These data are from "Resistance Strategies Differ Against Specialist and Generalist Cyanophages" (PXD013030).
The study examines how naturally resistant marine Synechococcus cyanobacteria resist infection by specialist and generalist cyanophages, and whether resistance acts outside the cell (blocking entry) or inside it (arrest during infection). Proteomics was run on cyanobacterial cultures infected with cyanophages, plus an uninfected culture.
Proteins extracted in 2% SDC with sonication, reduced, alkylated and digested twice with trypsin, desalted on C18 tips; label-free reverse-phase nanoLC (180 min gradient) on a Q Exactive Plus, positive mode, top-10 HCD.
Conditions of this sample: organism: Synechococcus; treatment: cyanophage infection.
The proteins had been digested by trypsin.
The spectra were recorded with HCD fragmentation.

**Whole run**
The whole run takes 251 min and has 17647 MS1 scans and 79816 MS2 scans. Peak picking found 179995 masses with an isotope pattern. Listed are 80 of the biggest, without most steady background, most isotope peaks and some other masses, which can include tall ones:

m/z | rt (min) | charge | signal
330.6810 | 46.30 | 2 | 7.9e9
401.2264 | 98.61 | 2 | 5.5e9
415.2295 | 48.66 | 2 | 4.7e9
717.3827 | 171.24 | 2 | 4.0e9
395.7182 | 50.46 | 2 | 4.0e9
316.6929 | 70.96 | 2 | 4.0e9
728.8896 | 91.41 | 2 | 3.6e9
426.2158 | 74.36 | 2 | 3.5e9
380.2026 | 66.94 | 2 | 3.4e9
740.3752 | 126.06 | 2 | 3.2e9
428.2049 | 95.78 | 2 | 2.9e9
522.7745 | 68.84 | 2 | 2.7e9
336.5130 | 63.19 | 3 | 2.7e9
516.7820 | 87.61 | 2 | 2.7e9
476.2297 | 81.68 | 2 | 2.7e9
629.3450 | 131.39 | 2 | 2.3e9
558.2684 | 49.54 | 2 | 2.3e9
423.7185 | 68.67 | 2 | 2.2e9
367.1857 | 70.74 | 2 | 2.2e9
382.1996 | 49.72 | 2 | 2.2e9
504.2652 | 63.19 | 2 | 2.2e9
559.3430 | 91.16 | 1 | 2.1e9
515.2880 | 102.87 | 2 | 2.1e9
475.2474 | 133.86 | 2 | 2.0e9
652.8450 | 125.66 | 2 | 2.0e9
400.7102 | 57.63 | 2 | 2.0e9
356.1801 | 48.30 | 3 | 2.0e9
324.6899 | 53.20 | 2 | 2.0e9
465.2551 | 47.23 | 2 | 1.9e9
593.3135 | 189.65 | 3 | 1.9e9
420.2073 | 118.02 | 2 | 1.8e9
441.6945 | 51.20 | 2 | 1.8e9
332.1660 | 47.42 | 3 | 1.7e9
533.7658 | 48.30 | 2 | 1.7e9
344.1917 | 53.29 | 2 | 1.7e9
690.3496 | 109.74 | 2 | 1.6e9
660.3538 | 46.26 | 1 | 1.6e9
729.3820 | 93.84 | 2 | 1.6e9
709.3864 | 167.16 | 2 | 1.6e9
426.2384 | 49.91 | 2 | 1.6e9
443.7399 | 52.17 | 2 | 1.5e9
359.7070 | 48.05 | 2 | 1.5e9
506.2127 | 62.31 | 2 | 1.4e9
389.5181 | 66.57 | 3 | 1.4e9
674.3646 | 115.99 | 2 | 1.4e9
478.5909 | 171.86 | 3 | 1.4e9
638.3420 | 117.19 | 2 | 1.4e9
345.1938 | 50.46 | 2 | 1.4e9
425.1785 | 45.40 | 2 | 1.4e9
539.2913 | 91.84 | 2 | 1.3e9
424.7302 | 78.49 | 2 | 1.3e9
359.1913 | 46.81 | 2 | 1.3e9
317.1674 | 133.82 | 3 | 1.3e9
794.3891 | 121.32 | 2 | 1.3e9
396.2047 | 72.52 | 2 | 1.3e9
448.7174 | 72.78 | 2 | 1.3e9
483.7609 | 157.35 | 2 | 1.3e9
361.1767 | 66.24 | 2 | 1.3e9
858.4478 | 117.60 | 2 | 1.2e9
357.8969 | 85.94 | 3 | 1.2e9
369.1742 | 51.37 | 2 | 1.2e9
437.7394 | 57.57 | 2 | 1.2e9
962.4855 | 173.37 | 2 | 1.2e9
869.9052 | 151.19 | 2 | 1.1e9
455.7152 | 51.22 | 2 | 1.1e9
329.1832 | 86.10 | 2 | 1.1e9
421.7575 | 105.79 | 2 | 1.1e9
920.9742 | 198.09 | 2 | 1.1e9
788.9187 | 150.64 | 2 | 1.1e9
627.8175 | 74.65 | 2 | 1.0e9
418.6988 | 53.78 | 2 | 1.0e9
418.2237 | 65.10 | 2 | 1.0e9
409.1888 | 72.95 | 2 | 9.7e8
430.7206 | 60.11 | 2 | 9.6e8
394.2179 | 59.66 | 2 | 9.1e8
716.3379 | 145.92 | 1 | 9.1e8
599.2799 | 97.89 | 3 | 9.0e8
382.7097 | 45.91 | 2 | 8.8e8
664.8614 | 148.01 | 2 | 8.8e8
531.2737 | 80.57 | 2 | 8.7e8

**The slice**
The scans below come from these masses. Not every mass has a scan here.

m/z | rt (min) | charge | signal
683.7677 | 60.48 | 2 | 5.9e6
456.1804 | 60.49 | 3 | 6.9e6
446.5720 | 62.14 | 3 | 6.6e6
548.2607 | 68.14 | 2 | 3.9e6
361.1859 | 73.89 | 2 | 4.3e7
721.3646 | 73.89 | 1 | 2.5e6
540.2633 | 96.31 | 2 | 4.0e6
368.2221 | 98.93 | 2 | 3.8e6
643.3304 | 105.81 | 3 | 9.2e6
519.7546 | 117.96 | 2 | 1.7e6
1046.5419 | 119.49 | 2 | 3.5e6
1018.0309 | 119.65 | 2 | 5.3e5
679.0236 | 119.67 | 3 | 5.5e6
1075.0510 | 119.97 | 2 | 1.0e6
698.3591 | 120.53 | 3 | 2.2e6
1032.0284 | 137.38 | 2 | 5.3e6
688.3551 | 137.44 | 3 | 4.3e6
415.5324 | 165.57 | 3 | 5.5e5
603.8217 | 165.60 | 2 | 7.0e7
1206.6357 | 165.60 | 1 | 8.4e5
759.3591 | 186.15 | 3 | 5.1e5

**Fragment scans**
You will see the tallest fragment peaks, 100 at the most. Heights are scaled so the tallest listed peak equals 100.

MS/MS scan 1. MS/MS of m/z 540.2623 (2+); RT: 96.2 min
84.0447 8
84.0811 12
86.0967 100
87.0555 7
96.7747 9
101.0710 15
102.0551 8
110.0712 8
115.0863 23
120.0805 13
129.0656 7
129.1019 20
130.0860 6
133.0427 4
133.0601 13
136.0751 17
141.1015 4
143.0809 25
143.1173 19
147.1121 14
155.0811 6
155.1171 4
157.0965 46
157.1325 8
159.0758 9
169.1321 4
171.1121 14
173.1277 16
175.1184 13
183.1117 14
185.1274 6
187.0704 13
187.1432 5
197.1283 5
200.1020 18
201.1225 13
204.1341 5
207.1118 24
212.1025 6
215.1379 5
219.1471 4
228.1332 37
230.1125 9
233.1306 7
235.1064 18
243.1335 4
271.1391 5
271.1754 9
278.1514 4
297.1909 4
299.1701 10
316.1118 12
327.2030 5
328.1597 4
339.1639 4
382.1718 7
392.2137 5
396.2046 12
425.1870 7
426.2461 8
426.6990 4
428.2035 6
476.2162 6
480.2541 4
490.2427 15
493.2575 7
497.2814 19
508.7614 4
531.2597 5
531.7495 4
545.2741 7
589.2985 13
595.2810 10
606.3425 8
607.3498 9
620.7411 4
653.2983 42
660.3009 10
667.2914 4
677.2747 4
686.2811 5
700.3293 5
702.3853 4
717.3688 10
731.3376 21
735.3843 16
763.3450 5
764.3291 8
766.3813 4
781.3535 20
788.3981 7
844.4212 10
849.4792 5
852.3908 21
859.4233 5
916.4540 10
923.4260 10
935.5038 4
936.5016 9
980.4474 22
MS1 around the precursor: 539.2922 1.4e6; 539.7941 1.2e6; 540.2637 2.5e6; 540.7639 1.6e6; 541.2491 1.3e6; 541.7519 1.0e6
Fragment ions:
* 147.1121 = y1+
* 278.1514 = y2+
* 425.1870 = y3+
* 653.2983 = y5+
* 781.3535 = y6+
* 852.3908 = y7+
* 426.6990 = y7++
* 923.4260 = y8+
* 980.4474 = y9+
* 157.0965 = b2+
* 228.1332 = b3+
* 299.1701 = b4+
* 130.0860 = y1-NH3+
* 476.2162 = y4-CH4SO+
* 589.2985 = y5-CH4SO+
* 763.3450 = y6-H2O+
* 764.3291 = y6-NH3+
* 382.1718 = y6-H2O++
* 788.3981 = y7-CH4SO+
* 916.4540 = y9-CH4SO+
* 129.1019 = a2+
* 271.1754 = a4+
* 531.2597 = parent-H2O++
* 531.7495 = parent-NH3++
* 200.1020 = internal-GAA
* 271.1391 = internal-AAQ
* 328.1597 = internal-GAAQ
* 84.0447 = imm Q-NH3
* 84.0811 = imm K-NH3
* 86.0967 = imm L/I
* 101.0710 = imm Q
Interpretation: VGAAQIDM(+15.99)MK
Match confidence: highly likely
Also possible: VGAAQIDMM(+15.99)K (less likely)
The doubt is over which residue is modified.
Probable co-eluting peptide: AASLEITSTGK (2+), giving b2+ 143.0809, y2+ 204.1341, b3+ 230.1125, y4+ 392.2137, y5+ 493.2575, y6+ 606.3425, y7+ 735.3843, y9+ 935.5038

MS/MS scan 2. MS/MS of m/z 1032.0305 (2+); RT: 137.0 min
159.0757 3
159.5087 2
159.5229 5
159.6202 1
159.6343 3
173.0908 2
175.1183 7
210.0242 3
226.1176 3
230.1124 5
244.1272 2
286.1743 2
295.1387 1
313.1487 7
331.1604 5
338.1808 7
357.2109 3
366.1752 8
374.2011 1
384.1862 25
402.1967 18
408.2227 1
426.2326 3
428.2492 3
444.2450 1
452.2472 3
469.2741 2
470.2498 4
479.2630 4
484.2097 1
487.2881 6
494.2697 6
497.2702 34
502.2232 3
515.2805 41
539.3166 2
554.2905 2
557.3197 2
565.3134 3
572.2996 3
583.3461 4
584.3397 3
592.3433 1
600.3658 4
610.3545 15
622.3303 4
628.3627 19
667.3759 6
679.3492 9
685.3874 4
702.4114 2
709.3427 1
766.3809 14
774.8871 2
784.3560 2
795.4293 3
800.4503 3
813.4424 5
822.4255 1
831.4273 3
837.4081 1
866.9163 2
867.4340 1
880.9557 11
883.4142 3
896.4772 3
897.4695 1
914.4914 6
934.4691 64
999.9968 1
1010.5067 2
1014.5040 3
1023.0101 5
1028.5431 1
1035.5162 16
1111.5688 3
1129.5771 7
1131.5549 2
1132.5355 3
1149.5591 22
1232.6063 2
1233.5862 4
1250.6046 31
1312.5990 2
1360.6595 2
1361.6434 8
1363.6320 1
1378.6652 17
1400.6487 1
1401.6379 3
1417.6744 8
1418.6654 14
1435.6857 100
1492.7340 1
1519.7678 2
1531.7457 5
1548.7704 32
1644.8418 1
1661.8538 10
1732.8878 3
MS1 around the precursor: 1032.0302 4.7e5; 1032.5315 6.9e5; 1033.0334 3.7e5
Fragment ions:
* 175.1183 = y1+
* 338.1808 = y2+
* 494.2697 = y3+
* 622.3303 = y5+
* 679.3492 = y6+
* 766.3809 = y7+
* 934.4691 = y9+
* 1035.5162 = y10+
* 1149.5591 = y11+
* 1250.6046 = y12+
* 1378.6652 = y13+
* 1435.6857 = y14+
* 1548.7704 = y15+
* 774.8871 = y15++
* 1661.8538 = y16+
* 831.4273 = y16++
* 1732.8878 = y17+
* 159.0757 = b2+
* 230.1124 = b3+
* 331.1604 = b4+
* 402.1967 = b5+
* 515.2805 = b6+
* 628.3627 = b7+
* 685.3874 = b8+
* 813.4424 = b9+
* 914.4914 = b10+
* 1129.5771 = b12+
* 1131.5549 = y11-H2O+
* 1132.5355 = y11-NH3+
* 1232.6063 = y12-H2O+
* 1233.5862 = y12-NH3+
* 1360.6595 = y13-H2O+
* 1361.6434 = y13-NH3+
* 1417.6744 = y14-H2O+
* 1418.6654 = y14-NH3+
* 709.3427 = y14-H2O++
* 1531.7457 = y15-NH3+
* 822.4255 = y16-H2O++
* 313.1487 = b4-H2O+
* 384.1862 = b5-H2O+
* 497.2702 = b6-H2O+
* 610.3545 = b7-H2O+
* 667.3759 = b8-H2O+
* 795.4293 = b9-H2O+
* 896.4772 = b10-H2O+
* 897.4695 = b10-NH3+
* 1111.5688 = b12-H2O+
* 374.2011 = a5+
* 487.2881 = a6+
* 600.3658 = a7+
* 1023.0101 = parent-H2O++
* 173.0908 = internal-AT
* 226.1176 = internal-AAT-H2O
* 244.1272 = internal-AAT
* 286.1743 = internal-TAL
* 357.2109 = internal-ATAL
Interpretation: SAATALIGQTNTPASGGAK(+27.99)YR
Match confidence: highly likely

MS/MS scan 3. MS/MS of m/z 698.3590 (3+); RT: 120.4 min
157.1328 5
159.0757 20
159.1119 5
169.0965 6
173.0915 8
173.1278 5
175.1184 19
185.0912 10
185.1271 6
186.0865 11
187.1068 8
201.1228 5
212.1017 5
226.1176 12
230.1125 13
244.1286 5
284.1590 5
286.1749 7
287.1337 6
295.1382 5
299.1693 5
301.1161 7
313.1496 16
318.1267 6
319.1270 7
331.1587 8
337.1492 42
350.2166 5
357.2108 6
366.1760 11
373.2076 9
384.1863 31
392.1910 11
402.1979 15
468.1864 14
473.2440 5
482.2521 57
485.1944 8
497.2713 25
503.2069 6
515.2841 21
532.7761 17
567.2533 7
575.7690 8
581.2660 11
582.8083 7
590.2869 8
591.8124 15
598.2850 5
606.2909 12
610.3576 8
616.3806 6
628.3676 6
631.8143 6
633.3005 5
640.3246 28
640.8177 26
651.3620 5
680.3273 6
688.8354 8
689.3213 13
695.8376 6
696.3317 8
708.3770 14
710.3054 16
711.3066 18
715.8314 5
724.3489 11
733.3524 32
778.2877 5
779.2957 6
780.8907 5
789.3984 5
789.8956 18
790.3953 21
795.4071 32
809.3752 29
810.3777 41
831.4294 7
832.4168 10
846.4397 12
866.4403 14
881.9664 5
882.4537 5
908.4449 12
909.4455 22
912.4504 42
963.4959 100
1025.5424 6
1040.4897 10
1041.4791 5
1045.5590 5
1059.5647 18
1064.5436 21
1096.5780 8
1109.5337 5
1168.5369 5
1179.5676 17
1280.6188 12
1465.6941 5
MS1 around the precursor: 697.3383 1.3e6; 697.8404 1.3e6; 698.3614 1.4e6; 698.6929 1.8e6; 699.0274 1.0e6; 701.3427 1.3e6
Fragment ions: no ion series assigned
Interpretation: no peptide assigned

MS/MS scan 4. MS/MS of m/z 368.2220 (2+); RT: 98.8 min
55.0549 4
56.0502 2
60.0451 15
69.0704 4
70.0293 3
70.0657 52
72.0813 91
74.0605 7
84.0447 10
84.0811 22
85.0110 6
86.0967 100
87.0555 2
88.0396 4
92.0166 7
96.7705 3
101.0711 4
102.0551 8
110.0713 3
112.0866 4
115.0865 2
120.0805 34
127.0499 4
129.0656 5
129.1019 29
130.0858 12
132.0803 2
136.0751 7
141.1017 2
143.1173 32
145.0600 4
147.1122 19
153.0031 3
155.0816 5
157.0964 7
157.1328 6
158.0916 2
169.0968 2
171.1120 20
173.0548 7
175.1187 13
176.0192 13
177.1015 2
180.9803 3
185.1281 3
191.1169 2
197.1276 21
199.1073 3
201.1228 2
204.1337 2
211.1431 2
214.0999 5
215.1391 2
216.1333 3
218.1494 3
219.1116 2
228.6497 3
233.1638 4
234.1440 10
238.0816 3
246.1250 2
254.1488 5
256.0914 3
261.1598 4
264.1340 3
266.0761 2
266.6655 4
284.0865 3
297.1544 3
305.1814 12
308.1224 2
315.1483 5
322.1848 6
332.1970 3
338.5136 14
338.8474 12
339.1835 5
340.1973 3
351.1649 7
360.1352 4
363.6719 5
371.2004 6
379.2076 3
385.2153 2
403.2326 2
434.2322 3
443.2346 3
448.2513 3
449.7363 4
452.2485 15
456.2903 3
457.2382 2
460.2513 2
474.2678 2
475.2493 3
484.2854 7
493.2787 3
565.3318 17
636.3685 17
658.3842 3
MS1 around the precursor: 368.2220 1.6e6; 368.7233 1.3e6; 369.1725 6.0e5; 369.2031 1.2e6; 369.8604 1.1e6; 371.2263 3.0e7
Fragment ions:
* 147.1122 = y1+
* 234.1440 = y2+
* 305.1814 = y3+
* 452.2485 = y4+
* 565.3318 = y5+
* 636.3685 = y6+
* 171.1120 = b2+
* 129.1019 = y1-H2O+
* 130.0858 = y1-NH3+
* 216.1333 = y2-H2O+
* 484.2854 = b5-H2O+
* 143.1173 = a2+
* 157.1328 = internal-AI-CO
* 185.1281 = internal-AI
* 191.1169 = internal-FA-CO
* 219.1116 = internal-FA
* 233.1638 = internal-IF-CO
* 261.1598 = internal-IF
* 332.1970 = internal-AIF
* 403.2326 = internal-AIFA
* 60.0451 = imm S
* 72.0813 = imm V
* 84.0811 = imm K-NH3
* 86.0967 = imm L/I
* 120.0805 = imm F
Interpretation: VAIFASK
Match confidence: almost certain

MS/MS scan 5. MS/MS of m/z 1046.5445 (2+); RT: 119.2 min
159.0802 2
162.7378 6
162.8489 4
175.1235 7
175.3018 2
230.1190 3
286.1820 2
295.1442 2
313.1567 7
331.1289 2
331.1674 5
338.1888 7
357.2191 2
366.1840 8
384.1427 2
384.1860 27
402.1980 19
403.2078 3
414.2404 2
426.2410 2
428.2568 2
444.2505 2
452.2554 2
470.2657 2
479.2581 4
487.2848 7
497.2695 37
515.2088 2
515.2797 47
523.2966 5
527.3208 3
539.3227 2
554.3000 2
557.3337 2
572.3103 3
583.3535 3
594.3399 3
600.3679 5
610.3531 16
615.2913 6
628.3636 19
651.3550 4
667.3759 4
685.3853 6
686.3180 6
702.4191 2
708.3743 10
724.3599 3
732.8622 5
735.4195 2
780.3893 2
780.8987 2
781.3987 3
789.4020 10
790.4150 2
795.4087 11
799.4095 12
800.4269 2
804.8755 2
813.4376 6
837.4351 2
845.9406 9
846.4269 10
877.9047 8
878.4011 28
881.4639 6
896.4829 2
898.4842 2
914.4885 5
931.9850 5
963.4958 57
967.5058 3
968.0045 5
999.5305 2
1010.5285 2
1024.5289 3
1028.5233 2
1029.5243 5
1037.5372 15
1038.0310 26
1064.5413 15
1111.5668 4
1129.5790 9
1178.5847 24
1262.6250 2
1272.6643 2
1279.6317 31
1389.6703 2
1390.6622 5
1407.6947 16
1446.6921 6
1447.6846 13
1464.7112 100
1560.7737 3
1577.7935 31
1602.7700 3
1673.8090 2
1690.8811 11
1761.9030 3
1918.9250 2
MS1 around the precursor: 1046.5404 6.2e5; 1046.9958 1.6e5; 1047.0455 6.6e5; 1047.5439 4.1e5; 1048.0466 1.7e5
Relative to scan 2, this peptide measures about 29.03 Da heavier. Recurring here: that scan's b5+, b6+, b7+, b8+, b9+, b10+ and b12+. Shifted by that mass: that scan's y3+ to 523.2966, y5+ to 651.3550, y6+ to 708.3743, y7+ to 795.4087, y9+ to 963.4958.
Fragment ions:
* 523.2966 = y3+
* 594.3399 = y4+
* 651.3550 = y5+
* 708.3743 = y6+
* 795.4087 = y7+
* 963.4958 = y9+
* 1064.5413 = y10+
* 1178.5847 = y11+
* 1279.6317 = y12+
* 1407.6947 = y13+
* 1464.7112 = y14+
* 732.8622 = y14++
* 1577.7935 = y15+
* 789.4020 = y15++
* 1690.8811 = y16+
* 845.9406 = y16++
* 1761.9030 = y17+
* 881.4639 = y17++
* 931.9850 = y18++
* 967.5058 = y19++
* 402.1980 = b5+
* 515.2797 = b6+
* 628.3636 = b7+
* 685.3853 = b8+
* 813.4376 = b9+
* 914.4885 = b10+
* 1028.5233 = b11+
* 1129.5790 = b12+
* 1389.6703 = y13-H2O+
* 1390.6622 = y13-NH3+
* 1446.6921 = y14-H2O+
* 1447.6846 = y14-NH3+
* 1560.7737 = y15-NH3+
* 780.3893 = y15-H2O++
* 837.4351 = y16-NH3++
* 384.1860 = b5-H2O+
* 497.2695 = b6-H2O+
* 610.3531 = b7-H2O+
* 667.3759 = b8-H2O+
* 896.4829 = b10-H2O+
* 1010.5285 = b11-H2O+
* 1111.5668 = b12-H2O+
* 487.2848 = a6+
* 600.3679 = a7+
* 1037.5372 = parent-H2O++
* 1038.0310 = parent-NH3++
* 968.0045 = y19++ isotope
Interpretation: SAATALIGQTNTPASGGAK(+57.02)YR
Match confidence: more likely than not

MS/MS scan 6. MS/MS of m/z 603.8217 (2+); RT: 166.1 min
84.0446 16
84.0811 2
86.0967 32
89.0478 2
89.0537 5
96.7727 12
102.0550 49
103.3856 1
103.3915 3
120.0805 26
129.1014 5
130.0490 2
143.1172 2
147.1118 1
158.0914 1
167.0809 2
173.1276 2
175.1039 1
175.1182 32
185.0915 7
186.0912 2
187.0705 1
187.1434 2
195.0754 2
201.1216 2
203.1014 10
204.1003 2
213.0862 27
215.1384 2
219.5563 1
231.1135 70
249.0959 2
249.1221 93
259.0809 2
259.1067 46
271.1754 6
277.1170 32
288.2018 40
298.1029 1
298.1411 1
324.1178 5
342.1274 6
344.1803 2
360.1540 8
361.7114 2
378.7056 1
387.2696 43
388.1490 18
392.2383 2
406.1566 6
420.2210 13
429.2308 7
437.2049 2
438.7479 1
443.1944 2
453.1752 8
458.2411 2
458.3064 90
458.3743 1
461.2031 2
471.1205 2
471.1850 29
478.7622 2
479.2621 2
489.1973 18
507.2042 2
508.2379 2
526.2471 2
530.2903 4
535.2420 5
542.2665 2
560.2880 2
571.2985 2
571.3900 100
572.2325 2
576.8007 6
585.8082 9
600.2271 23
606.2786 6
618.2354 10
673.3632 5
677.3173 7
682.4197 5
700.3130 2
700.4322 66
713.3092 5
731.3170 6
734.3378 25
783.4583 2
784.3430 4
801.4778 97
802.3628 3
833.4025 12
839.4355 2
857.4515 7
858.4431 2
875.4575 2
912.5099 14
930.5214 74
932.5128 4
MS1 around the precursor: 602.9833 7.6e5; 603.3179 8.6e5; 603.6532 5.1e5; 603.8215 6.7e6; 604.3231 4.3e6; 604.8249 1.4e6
Fragment ions:
* 175.1182 = y1+
* 288.2018 = y2+
* 387.2696 = y3+
* 458.3064 = y4+
* 571.3900 = y5+
* 700.4322 = y6+
* 801.4778 = y7+
* 930.5214 = y8+
* 277.1170 = b2+
* 406.1566 = b3+
* 507.2042 = b4+
* 158.0914 = y1-NH3+
* 271.1754 = y2-NH3+
* 682.4197 = y6-H2O+
* 392.2383 = y7-H2O++
* 912.5099 = y8-H2O+
* 530.2903 = y9-H2O++
* 259.1067 = b2-H2O+
* 388.1490 = b3-H2O+
* 489.1973 = b4-H2O+
* 618.2354 = b5-H2O+
* 731.3170 = b6-H2O+
* 802.3628 = b7-H2O+
* 102.0550 = a1+
* 249.1221 = a2+
* 344.1803 = internal-TEL
* 84.0446 = imm E-H2O
* 86.0967 = imm L/I
* 120.0805 = imm F
Interpretation: EFETELAVIR
Match confidence: almost certain

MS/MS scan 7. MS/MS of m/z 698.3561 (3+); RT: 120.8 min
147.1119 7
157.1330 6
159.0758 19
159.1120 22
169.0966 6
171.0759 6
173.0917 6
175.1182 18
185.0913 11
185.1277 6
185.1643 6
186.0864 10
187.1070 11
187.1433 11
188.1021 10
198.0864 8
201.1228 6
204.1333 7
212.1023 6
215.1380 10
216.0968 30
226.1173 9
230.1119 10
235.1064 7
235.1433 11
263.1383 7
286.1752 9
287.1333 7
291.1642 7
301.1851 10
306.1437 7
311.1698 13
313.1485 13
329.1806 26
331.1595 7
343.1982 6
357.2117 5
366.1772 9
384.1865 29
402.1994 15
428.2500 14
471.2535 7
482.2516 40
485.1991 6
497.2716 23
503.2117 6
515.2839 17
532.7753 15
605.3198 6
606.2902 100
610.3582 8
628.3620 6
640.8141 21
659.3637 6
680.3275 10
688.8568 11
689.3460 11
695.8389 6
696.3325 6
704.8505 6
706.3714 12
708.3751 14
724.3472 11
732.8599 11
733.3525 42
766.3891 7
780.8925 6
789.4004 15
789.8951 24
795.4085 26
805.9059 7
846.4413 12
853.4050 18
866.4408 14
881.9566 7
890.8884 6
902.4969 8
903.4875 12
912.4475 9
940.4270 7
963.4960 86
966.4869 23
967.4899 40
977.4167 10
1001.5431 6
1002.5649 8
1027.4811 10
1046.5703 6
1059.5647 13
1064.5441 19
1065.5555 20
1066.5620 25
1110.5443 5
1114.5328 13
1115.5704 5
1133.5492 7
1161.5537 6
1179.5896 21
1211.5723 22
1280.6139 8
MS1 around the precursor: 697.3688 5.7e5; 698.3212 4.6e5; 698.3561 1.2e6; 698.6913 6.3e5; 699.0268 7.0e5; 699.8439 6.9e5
Relative to scan 2, the neutral mass is about 30.00 Da heavier. Shared peaks include that scan's b2+, b3+, b4+, b5+, b6+, b7+ and y1+. Shifted by that mass, divided by the ion's charge: scan 2's y12+ to 1280.6139, y15++ to 789.8951, y16++ to 846.4413.
Fragment ions:
* 175.1182 = y1+
* 1179.5896 = y11+
* 1280.6139 = y12+
* 640.8141 = y12++
* 704.8505 = y13++
* 733.3525 = y14++
* 789.8951 = y15++
* 846.4413 = y16++
* 881.9566 = y17++
* 159.0758 = b2+
* 230.1119 = b3+
* 331.1595 = b4+
* 402.1994 = b5+
* 515.2839 = b6+
* 628.3620 = b7+
* 1161.5537 = y11-H2O+
* 695.8389 = y13-H2O++
* 696.3325 = y13-NH3++
* 724.3472 = y14-H2O++
* 780.8925 = y15-H2O++
* 212.1023 = b3-H2O+
* 313.1485 = b4-H2O+
* 384.1865 = b5-H2O+
* 497.2716 = b6-H2O+
* 610.3582 = b7-H2O+
* 186.0864 = internal-GGA
* 198.0864 = internal-ASG-H2O
* 216.0968 = internal-ASG
* 286.1752 = internal-TAL
* 287.1333 = internal-GQT
* 357.2117 = internal-ATAL
Interpretation: SAATALIGQTNTPASGGAK(+58.01)YR
Match confidence: about even

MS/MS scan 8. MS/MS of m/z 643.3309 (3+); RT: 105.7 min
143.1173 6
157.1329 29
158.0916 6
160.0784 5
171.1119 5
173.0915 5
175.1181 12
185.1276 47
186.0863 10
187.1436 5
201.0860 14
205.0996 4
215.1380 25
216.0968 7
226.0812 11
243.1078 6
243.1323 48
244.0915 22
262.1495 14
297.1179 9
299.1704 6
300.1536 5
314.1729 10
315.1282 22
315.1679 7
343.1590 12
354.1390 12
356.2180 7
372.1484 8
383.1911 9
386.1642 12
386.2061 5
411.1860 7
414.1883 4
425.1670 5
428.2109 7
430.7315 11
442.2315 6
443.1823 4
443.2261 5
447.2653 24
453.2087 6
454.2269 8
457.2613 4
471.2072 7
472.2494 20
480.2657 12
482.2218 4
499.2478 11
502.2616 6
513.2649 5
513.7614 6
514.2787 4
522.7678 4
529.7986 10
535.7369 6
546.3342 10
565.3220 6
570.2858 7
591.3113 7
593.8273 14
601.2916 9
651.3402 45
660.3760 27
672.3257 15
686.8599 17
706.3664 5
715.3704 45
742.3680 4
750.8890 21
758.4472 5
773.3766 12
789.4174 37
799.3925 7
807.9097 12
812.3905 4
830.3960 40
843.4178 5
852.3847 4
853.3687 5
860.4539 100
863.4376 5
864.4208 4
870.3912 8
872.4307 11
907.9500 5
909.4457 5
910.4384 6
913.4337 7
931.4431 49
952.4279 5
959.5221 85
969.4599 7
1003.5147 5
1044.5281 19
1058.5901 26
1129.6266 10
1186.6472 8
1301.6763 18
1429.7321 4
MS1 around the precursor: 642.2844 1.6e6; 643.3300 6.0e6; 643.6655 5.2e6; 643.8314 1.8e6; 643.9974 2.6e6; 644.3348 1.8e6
Fragment ions: no ion series assigned
Interpretation: unknown

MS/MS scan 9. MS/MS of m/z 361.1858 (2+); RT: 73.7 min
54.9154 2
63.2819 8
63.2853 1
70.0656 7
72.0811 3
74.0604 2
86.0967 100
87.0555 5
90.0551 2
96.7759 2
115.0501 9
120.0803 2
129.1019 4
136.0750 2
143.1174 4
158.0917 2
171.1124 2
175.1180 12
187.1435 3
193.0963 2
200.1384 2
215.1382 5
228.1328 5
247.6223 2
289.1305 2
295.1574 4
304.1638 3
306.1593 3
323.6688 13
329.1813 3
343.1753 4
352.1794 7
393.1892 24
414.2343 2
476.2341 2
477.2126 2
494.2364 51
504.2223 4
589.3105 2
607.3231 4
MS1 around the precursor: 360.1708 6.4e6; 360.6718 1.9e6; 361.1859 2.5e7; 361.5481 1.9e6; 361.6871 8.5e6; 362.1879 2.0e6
Fragment ions:
* 175.1180 = y1+
* 306.1593 = y2+
* 393.1892 = y3+
* 494.2364 = y4+
* 247.6223 = y4++
* 607.3231 = y5+
* 304.1638 = y5++
* 115.0501 = b2+
* 228.1328 = b3+
* 329.1813 = b4+
* 158.0917 = y1-NH3+
* 289.1305 = y2-NH3+
* 477.2126 = y4-NH3+
* 589.3105 = y5-H2O+
* 295.1574 = y5-H2O++
* 323.6688 = y6-H2O++
* 87.0555 = a2+
* 200.1384 = a3+
* 352.1794 = parent-H2O++
* 143.1174 = internal-GL-CO
* 171.1124 = internal-GL
* 187.1435 = internal-LT-CO
* 215.1382 = internal-LT
* 74.0604 = imm T
* 86.0967 = imm L/I
Interpretation: GGLTSMR
Match confidence: almost certain

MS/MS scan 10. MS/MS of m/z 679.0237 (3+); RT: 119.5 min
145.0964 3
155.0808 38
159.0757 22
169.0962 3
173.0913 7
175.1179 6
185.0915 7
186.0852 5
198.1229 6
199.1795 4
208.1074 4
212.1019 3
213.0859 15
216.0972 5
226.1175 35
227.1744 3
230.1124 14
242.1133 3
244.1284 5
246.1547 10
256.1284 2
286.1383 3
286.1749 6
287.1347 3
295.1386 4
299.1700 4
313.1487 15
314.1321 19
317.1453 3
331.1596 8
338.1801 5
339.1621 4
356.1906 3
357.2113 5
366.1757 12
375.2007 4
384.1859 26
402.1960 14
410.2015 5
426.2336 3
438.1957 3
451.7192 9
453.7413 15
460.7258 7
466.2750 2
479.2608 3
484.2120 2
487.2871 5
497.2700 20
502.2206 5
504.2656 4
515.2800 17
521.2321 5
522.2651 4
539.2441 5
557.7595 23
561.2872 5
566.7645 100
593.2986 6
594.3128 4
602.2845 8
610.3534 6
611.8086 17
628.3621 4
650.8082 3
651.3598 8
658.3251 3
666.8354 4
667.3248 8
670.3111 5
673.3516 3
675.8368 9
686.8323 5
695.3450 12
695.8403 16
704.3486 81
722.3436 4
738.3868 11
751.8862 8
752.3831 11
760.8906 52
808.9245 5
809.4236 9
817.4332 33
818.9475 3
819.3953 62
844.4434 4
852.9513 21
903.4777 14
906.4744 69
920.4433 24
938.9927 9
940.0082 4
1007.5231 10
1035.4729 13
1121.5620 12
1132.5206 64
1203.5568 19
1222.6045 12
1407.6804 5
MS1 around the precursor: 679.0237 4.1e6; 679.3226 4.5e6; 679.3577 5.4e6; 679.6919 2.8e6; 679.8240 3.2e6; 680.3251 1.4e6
Against scan 2, the neutral mass is about 28.00 Da lighter. Recurring here: that scan's b2+, b3+, b4+, b5+, b6+, b7+, y1+ and y2+. Moved by the same mass: that scan's y3+ to 466.2750, y6+ to 651.3598, y7+ to 738.3868, y9+ to 906.4744, y10+ to 1007.5231.
Fragment ions:
* 175.1179 = y1+
* 338.1801 = y2+
* 466.2750 = y3+
* 651.3598 = y6+
* 738.3868 = y7+
* 809.4236 = y8+
* 906.4744 = y9+
* 453.7413 = y9++
* 1007.5231 = y10+
* 504.2656 = y10++
* 1121.5620 = y11+
* 561.2872 = y11++
* 1222.6045 = y12+
* 611.8086 = y12++
* 675.8368 = y13++
* 1407.6804 = y14+
* 704.3486 = y14++
* 760.8906 = y15++
* 817.4332 = y16++
* 852.9513 = y17++
* 903.4777 = y18++
* 938.9927 = y19++
* 159.0757 = b2+
* 230.1124 = b3+
* 331.1596 = b4+
* 402.1960 = b5+
* 515.2800 = b6+
* 628.3621 = b7+
* 666.8354 = y13-H2O++
* 667.3248 = y13-NH3++
* 695.3450 = y14-H2O++
* 695.8403 = y14-NH3++
* 751.8862 = y15-H2O++
* 752.3831 = y15-NH3++
* 808.9245 = y16-NH3++
* 844.4434 = y17-NH3++
* 212.1019 = b3-H2O+
* 313.1487 = b4-H2O+
* 384.1859 = b5-H2O+
* 497.2700 = b6-H2O+
* 610.3534 = b7-H2O+
* 487.2871 = a6+
* 673.3516 = parent-NH3+++
* 145.0964 = internal-AT-CO
* 155.0808 = internal-AT-H2O
* 169.0962 = internal-PA
* 173.0913 = internal-AT
* 186.0852 = internal-GQ
* 199.1795 = internal-LI-CO
* 216.0972 = internal-TN
* 226.1175 = internal-AAT-H2O
* 227.1744 = internal-LI
* 244.1284 = internal-AAT
* 256.1284 = internal-PAS
* 286.1749 = internal-TAL
* 287.1347 = internal-GQT
* 299.1700 = internal-IGQ
* 317.1453 = internal-TNT
* 357.2113 = internal-ATAL
Interpretation: SAATALIGQTNTPASGGAKYR
Match confidence: almost certain

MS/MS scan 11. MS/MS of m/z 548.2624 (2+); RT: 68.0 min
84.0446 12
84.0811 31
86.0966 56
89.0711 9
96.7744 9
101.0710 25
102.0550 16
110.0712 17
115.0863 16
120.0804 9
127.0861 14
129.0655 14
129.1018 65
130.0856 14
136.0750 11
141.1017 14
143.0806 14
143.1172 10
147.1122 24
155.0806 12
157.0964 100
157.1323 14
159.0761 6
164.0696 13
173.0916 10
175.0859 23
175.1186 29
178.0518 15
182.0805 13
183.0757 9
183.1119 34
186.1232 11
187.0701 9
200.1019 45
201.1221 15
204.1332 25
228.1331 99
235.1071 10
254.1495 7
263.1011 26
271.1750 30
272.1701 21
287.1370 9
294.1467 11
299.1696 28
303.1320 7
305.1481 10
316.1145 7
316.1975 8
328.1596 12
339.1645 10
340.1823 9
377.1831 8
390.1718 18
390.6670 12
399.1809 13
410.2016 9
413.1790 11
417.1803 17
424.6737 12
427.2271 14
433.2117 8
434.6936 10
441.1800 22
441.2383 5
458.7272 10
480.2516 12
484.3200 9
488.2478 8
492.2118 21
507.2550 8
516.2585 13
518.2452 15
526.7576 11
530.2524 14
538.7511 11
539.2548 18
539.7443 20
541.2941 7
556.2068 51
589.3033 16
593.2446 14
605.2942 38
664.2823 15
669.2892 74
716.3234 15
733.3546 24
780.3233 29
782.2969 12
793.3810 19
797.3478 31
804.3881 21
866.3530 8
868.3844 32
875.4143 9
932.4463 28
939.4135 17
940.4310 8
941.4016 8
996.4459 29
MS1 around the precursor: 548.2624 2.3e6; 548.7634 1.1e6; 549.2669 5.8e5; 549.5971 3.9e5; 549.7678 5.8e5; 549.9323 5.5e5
Relative to scan 1, this peptide measures about 16.00 Da heavier. Shared peaks include scan 1's b2+, b3+, b4+ and y1+. Shifted by that mass: that scan's y2+ to 294.1467, y3+ to 441.1800, y5+ to 669.2892, y6+ to 797.3478, y7+ to 868.3844.
Fragment ions:
* 147.1122 = y1+
* 294.1467 = y2+
* 441.1800 = y3+
* 556.2068 = y4+
* 669.2892 = y5+
* 797.3478 = y6+
* 399.1809 = y6++
* 868.3844 = y7+
* 434.6936 = y7++
* 939.4135 = y8+
* 996.4459 = y9+
* 157.0964 = b2+
* 228.1331 = b3+
* 299.1696 = b4+
* 427.2271 = b5+
* 130.0856 = y1-NH3+
* 377.1831 = y3-CH4SO+
* 492.2118 = y4-CH4SO+
* 605.2942 = y5-CH4SO+
* 733.3546 = y6-CH4SO+
* 780.3233 = y6-NH3+
* 390.1718 = y6-H2O++
* 390.6670 = y6-NH3++
* 804.3881 = y7-CH4SO+
* 932.4463 = y9-CH4SO+
* 410.2016 = b5-NH3+
* 129.1018 = a2+
* 271.1750 = a4+
* 516.2585 = parent-CH4SO++
* 539.2548 = parent-H2O++
* 539.7443 = parent-NH3++
* 115.0863 = internal-AA-CO
* 129.0655 = internal-GA
* 143.0806 = internal-AA
* 200.1019 = internal-AQ
* 328.1596 = internal-GAAQ
* 84.0446 = imm Q-NH3
* 84.0811 = imm K-NH3
* 86.0966 = imm L/I
* 101.0710 = imm Q
Interpretation: VGAAQIDM(+15.99)M(+15.99)K
Match confidence: almost certain

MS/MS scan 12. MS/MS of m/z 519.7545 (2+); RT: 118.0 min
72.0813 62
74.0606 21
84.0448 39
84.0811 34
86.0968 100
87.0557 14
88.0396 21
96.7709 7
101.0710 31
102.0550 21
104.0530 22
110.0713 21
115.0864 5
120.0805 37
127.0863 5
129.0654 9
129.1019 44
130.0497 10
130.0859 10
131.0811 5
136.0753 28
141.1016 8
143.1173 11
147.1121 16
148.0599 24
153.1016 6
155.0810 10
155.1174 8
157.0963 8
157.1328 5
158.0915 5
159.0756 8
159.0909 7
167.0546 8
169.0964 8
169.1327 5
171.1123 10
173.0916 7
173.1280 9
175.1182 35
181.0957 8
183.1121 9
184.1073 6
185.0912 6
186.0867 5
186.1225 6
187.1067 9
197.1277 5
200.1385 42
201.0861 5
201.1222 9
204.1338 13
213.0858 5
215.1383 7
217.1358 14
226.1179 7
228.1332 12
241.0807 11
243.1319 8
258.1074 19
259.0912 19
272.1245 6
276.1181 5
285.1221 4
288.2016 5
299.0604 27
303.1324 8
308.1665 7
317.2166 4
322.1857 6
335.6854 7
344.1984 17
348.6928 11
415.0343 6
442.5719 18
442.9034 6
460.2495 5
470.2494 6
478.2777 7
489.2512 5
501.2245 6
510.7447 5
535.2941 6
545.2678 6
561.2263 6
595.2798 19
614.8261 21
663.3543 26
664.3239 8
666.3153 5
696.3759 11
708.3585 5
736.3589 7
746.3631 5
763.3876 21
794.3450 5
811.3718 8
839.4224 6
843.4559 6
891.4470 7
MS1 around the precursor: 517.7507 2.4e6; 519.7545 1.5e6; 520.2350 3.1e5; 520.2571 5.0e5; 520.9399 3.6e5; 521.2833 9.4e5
Fragment ions:
* 148.0599 = y1+
* 276.1181 = y2+
* 561.2263 = y5+
* 811.3718 = y7+
* 228.1332 = b2+
* 478.2777 = b4+
* 535.2941 = b5+
* 763.3876 = b7+
* 891.4470 = b8+
* 130.0497 = y1-H2O+
* 258.1074 = y2-H2O+
* 259.0912 = y2-NH3+
* 794.3450 = y7-NH3+
* 308.1665 = b6-NH3++
* 746.3631 = b7-NH3+
* 87.0557 = a1+
* 200.1385 = a2+
* 510.7447 = parent-H2O++
* 84.0448 = imm E-H2O
* 86.0968 = imm L/I
* 101.0710 = imm Q
* 102.0550 = imm E
* 104.0530 = imm M
* 110.0713 = imm H
Interpretation: NLLHGPMQE
Match confidence: highly likely

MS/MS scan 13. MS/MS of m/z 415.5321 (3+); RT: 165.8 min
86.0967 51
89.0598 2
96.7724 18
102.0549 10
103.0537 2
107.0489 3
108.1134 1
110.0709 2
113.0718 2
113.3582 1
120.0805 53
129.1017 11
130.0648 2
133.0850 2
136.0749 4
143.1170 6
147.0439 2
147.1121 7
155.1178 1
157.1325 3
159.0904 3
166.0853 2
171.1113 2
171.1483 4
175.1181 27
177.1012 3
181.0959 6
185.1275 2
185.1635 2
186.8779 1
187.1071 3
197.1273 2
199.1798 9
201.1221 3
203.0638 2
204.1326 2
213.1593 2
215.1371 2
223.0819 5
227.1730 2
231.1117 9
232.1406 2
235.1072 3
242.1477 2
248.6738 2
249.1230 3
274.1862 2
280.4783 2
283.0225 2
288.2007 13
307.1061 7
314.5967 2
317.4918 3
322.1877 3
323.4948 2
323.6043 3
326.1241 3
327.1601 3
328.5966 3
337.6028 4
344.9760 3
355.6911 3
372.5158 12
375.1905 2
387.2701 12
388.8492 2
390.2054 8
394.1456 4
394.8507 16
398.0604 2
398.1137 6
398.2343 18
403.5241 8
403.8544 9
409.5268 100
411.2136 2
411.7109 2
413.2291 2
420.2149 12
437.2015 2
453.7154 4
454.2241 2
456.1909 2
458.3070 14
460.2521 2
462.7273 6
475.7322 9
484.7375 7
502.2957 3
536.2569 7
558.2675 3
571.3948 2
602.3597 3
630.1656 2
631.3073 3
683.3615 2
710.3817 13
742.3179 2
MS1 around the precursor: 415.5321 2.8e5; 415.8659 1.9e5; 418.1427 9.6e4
Against scan 6, this peptide measures about 37.95 Da heavier. Recurring here: scan 6's y1+, y2+, y3+, y4+ and y5+.
Fragment ions:
* 175.1181 = y1+
* 288.2007 = y2+
* 387.2701 = y3+
* 458.3070 = y4+
* 571.3948 = y5+
* 420.2149 = y7++
* 280.4783 = y7+++
* 484.7375 = y8++
* 323.4948 = y8+++
* 558.2675 = y9++
* 372.5158 = y9+++
* 411.2136 = y7-H2O++
* 475.7322 = y8-H2O++
* 102.0549 = a1+
* 249.1230 = a2+
* 409.5268 = parent-H2O+++
* 143.1170 = internal-AV-CO
* 157.1325 = internal-LA-CO
* 171.1113 = internal-AV
* 185.1275 = internal-LA
* 185.1635 = internal-VI-CO
* 213.1593 = internal-VI
* 86.0967 = imm L/I
* 120.0805 = imm F
Interpretation: EFETELAVIR + a calcium ion in place of two protons (+37.947 Da) (site open)
Match confidence: highly likely

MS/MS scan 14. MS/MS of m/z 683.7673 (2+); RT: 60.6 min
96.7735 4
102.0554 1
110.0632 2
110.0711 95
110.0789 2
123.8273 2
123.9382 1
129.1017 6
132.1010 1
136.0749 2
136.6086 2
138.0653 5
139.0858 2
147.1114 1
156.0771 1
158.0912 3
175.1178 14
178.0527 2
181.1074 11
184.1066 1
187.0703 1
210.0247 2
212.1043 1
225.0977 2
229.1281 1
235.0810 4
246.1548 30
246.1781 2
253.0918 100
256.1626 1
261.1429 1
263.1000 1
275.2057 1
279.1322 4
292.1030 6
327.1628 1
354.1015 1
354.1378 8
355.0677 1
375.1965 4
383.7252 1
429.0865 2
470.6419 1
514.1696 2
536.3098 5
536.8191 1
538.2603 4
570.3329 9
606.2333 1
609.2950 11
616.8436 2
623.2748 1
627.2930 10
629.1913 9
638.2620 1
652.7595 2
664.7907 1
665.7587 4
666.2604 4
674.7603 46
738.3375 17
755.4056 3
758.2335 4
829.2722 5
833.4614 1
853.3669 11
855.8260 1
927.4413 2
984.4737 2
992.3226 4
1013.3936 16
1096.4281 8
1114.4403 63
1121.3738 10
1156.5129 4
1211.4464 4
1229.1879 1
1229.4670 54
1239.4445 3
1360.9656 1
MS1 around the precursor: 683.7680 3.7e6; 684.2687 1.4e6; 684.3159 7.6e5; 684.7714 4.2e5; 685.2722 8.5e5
Fragment ions:
* 175.1178 = y1+
* 246.1548 = y2+
* 375.1965 = y3+
* 538.2603 = y4+
* 609.2950 = y5+
* 738.3375 = y6+
* 853.3669 = y7+
* 1013.3936 = y8+
* 1114.4403 = y9+
* 1229.4670 = y10+
* 253.0918 = b2+
* 354.1378 = b3+
* 514.1696 = b4+
* 629.1913 = b5+
* 758.2335 = b6+
* 829.2722 = b7+
* 1121.3738 = b9+
* 158.0912 = y1-NH3+
* 229.1281 = y2-NH3+
* 1096.4281 = y9-H2O+
* 1211.4464 = y10-H2O+
* 606.2333 = y10-H2O++
* 235.0810 = b2-H2O+
* 225.0977 = a2+
* 674.7603 = parent-H2O++
* 102.0554 = imm E
* 110.0711 = imm H
* 136.0749 = imm Y
Interpretation: HDTC(+57.02)DEAYEAR
Match confidence: almost certain

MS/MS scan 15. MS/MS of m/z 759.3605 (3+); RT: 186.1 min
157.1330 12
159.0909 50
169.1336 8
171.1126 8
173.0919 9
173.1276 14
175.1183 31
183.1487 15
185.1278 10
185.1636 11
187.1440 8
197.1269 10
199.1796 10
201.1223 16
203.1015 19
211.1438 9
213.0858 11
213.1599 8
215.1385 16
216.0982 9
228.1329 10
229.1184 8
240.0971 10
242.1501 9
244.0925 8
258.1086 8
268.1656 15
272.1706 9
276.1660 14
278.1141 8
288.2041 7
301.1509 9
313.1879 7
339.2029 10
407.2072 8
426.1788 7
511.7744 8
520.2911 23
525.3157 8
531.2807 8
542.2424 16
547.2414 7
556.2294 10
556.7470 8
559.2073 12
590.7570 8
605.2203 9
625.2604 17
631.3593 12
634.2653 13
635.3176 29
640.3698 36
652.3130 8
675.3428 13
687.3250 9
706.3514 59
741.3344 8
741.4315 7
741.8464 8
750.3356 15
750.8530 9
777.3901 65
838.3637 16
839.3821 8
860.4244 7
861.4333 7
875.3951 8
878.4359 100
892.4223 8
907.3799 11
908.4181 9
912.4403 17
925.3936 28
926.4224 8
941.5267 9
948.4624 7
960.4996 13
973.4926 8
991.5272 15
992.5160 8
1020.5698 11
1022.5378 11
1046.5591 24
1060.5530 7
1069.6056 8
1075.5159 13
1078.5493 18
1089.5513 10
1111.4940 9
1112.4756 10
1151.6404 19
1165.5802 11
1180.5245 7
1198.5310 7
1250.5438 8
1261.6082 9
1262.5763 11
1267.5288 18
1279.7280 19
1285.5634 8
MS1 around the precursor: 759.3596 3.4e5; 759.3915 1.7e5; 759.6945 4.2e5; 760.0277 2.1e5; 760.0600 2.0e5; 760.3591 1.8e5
Fragment ions:
* 175.1183 = y1+
* 276.1660 = y2+
* 407.2072 = y3+
* 520.2911 = y4+
* 635.3176 = y5+
* 706.3514 = y6+
* 777.3901 = y7+
* 878.4359 = y8+
* 991.5272 = y9+
* 1078.5493 = y10+
* 1165.5802 = y11+
* 185.1278 = b2+
* 313.1879 = b3+
* 652.3130 = b6+
* 838.3637 = b8+
* 925.3936 = b9+
* 1111.4940 = b10+
* 1198.5310 = b11+
* 1285.5634 = b12+
* 750.3356 = b14++
* 860.4244 = y8-H2O+
* 1060.5530 = y10-H2O+
* 907.3799 = b9-H2O+
* 547.2414 = b10-H2O++
* 1180.5245 = b11-H2O+
* 590.7570 = b11-H2O++
* 1267.5288 = b12-H2O+
* 634.2653 = b12-H2O++
* 741.3344 = b14-H2O++
* 926.4224 = b18-H2O++
* 157.1330 = a2+
* 173.0919 = internal-TA
* 173.1276 = internal-SL-CO
* 187.1440 = internal-LT-CO
* 197.1269 = internal-LT-H2O
* 201.1223 = internal-SL
* 215.1385 = internal-LT
* 216.0982 = internal-QD-CO
* 229.1184 = internal-DL
* 242.1501 = internal-LQ
* 244.0925 = internal-QD
* 258.1086 = internal-AAD
* 159.0909 = imm W
* 861.4333 = y8-H2O+ isotope
Interpretation: ALQDHSADSWSSLTAADLMTR
Match confidence: almost certain

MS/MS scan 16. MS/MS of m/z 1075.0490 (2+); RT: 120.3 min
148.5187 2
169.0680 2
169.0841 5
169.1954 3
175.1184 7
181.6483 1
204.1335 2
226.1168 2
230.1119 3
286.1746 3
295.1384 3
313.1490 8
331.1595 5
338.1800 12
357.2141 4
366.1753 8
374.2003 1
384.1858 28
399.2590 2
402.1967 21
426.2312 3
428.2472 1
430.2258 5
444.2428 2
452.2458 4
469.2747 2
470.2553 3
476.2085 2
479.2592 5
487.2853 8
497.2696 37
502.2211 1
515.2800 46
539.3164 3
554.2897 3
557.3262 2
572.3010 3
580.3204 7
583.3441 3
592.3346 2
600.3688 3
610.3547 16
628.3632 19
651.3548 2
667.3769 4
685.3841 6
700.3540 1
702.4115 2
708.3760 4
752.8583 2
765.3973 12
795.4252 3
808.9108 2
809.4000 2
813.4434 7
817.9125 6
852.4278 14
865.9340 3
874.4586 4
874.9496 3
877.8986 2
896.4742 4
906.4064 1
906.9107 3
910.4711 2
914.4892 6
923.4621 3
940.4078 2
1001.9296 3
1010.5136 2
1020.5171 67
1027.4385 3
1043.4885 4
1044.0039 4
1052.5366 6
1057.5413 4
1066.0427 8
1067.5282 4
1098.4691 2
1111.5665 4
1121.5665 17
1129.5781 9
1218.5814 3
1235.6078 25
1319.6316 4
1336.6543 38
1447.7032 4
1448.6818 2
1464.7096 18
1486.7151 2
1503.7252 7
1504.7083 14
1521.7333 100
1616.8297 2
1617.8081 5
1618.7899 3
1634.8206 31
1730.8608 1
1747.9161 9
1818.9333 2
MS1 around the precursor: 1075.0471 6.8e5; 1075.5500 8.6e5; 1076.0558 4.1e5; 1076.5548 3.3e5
Relative to scan 10, this peptide measures about 114.03 Da heavier. Recurring here: scan 10's b3+, b4+, b5+, b6+, b7+, y1+ and y2+. Moved by the same mass: scan 10's y3+ to 580.3204, y6+ to 765.3973, y7+ to 852.4278, y8+ to 923.4621, y9+ to 1020.5171.
Fragment ions:
* 175.1184 = y1+
* 338.1800 = y2+
* 580.3204 = y3+
* 651.3548 = y4+
* 708.3760 = y5+
* 765.3973 = y6+
* 852.4278 = y7+
* 923.4621 = y8+
* 1020.5171 = y9+
* 1121.5665 = y10+
* 1235.6078 = y11+
* 1336.6543 = y12+
* 1464.7096 = y13+
* 1521.7333 = y14+
* 1634.8206 = y15+
* 817.9125 = y15++
* 1747.9161 = y16+
* 874.4586 = y16++
* 1818.9333 = y17+
* 230.1119 = b3+
* 331.1595 = b4+
* 402.1967 = b5+
* 515.2800 = b6+
* 628.3632 = b7+
* 685.3841 = b8+
* 813.4434 = b9+
* 914.4892 = b10+
* 1129.5781 = b12+
* 1218.5814 = y11-NH3+
* 1319.6316 = y12-NH3+
* 1447.7032 = y13-NH3+
* 1503.7252 = y14-H2O+
* 1504.7083 = y14-NH3+
* 752.8583 = y14-NH3++
* 1616.8297 = y15-H2O+
* 1617.8081 = y15-NH3+
* 808.9108 = y15-H2O++
* 809.4000 = y15-NH3++
* 1730.8608 = y16-NH3+
* 865.9340 = y16-NH3++
* 313.1490 = b4-H2O+
* 384.1858 = b5-H2O+
* 497.2696 = b6-H2O+
* 610.3547 = b7-H2O+
* 667.3769 = b8-H2O+
* 795.4252 = b9-H2O+
* 896.4742 = b10-H2O+
* 1010.5136 = b11-H2O+
* 1111.5665 = b12-H2O+
* 487.2853 = a6+
* 600.3688 = a7+
* 1066.0427 = parent-H2O++
* 286.1746 = internal-TAL
* 357.2141 = internal-ATAL
* 399.2590 = internal-TALI
Interpretation: SAATALIGQTNTPASGGAK(+114.03)YR
Match confidence: highly likely

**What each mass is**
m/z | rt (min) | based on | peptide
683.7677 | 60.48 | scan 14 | HDTC(+57.02)DEAYEAR
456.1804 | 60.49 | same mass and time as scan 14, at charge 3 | HDTC(+57.02)DEAYEAR
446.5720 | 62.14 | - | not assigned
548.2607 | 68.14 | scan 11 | VGAAQIDM(+15.99)M(+15.99)K
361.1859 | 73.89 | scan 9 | GGLTSMR
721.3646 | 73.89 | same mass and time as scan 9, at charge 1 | GGLTSMR
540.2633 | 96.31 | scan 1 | VGAAQIDM(+15.99)MK (site uncertain)
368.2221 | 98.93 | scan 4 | VAIFASK
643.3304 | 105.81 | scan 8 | not assigned
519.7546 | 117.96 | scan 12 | NLLHGPMQE
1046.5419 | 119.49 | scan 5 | SAATALIGQTNTPASGGAK(+57.02)YR (uncertain)
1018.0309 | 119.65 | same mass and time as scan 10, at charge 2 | SAATALIGQTNTPASGGAKYR
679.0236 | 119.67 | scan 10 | SAATALIGQTNTPASGGAKYR
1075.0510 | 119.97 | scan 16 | SAATALIGQTNTPASGGAK(+114.03)YR
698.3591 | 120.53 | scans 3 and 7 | SAATALIGQTNTPASGGAK(+58.01)YR (uncertain)
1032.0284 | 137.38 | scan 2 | SAATALIGQTNTPASGGAK(+27.99)YR
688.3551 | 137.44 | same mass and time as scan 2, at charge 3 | SAATALIGQTNTPASGGAK(+27.99)YR
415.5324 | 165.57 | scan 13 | EFETELAVIR plus a calcium ion in place of two protons (+37.947 Da), site not determined
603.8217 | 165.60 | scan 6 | EFETELAVIR
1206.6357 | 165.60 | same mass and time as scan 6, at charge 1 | EFETELAVIR
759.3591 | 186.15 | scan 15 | ALQDHSADSWSSLTAADLMTR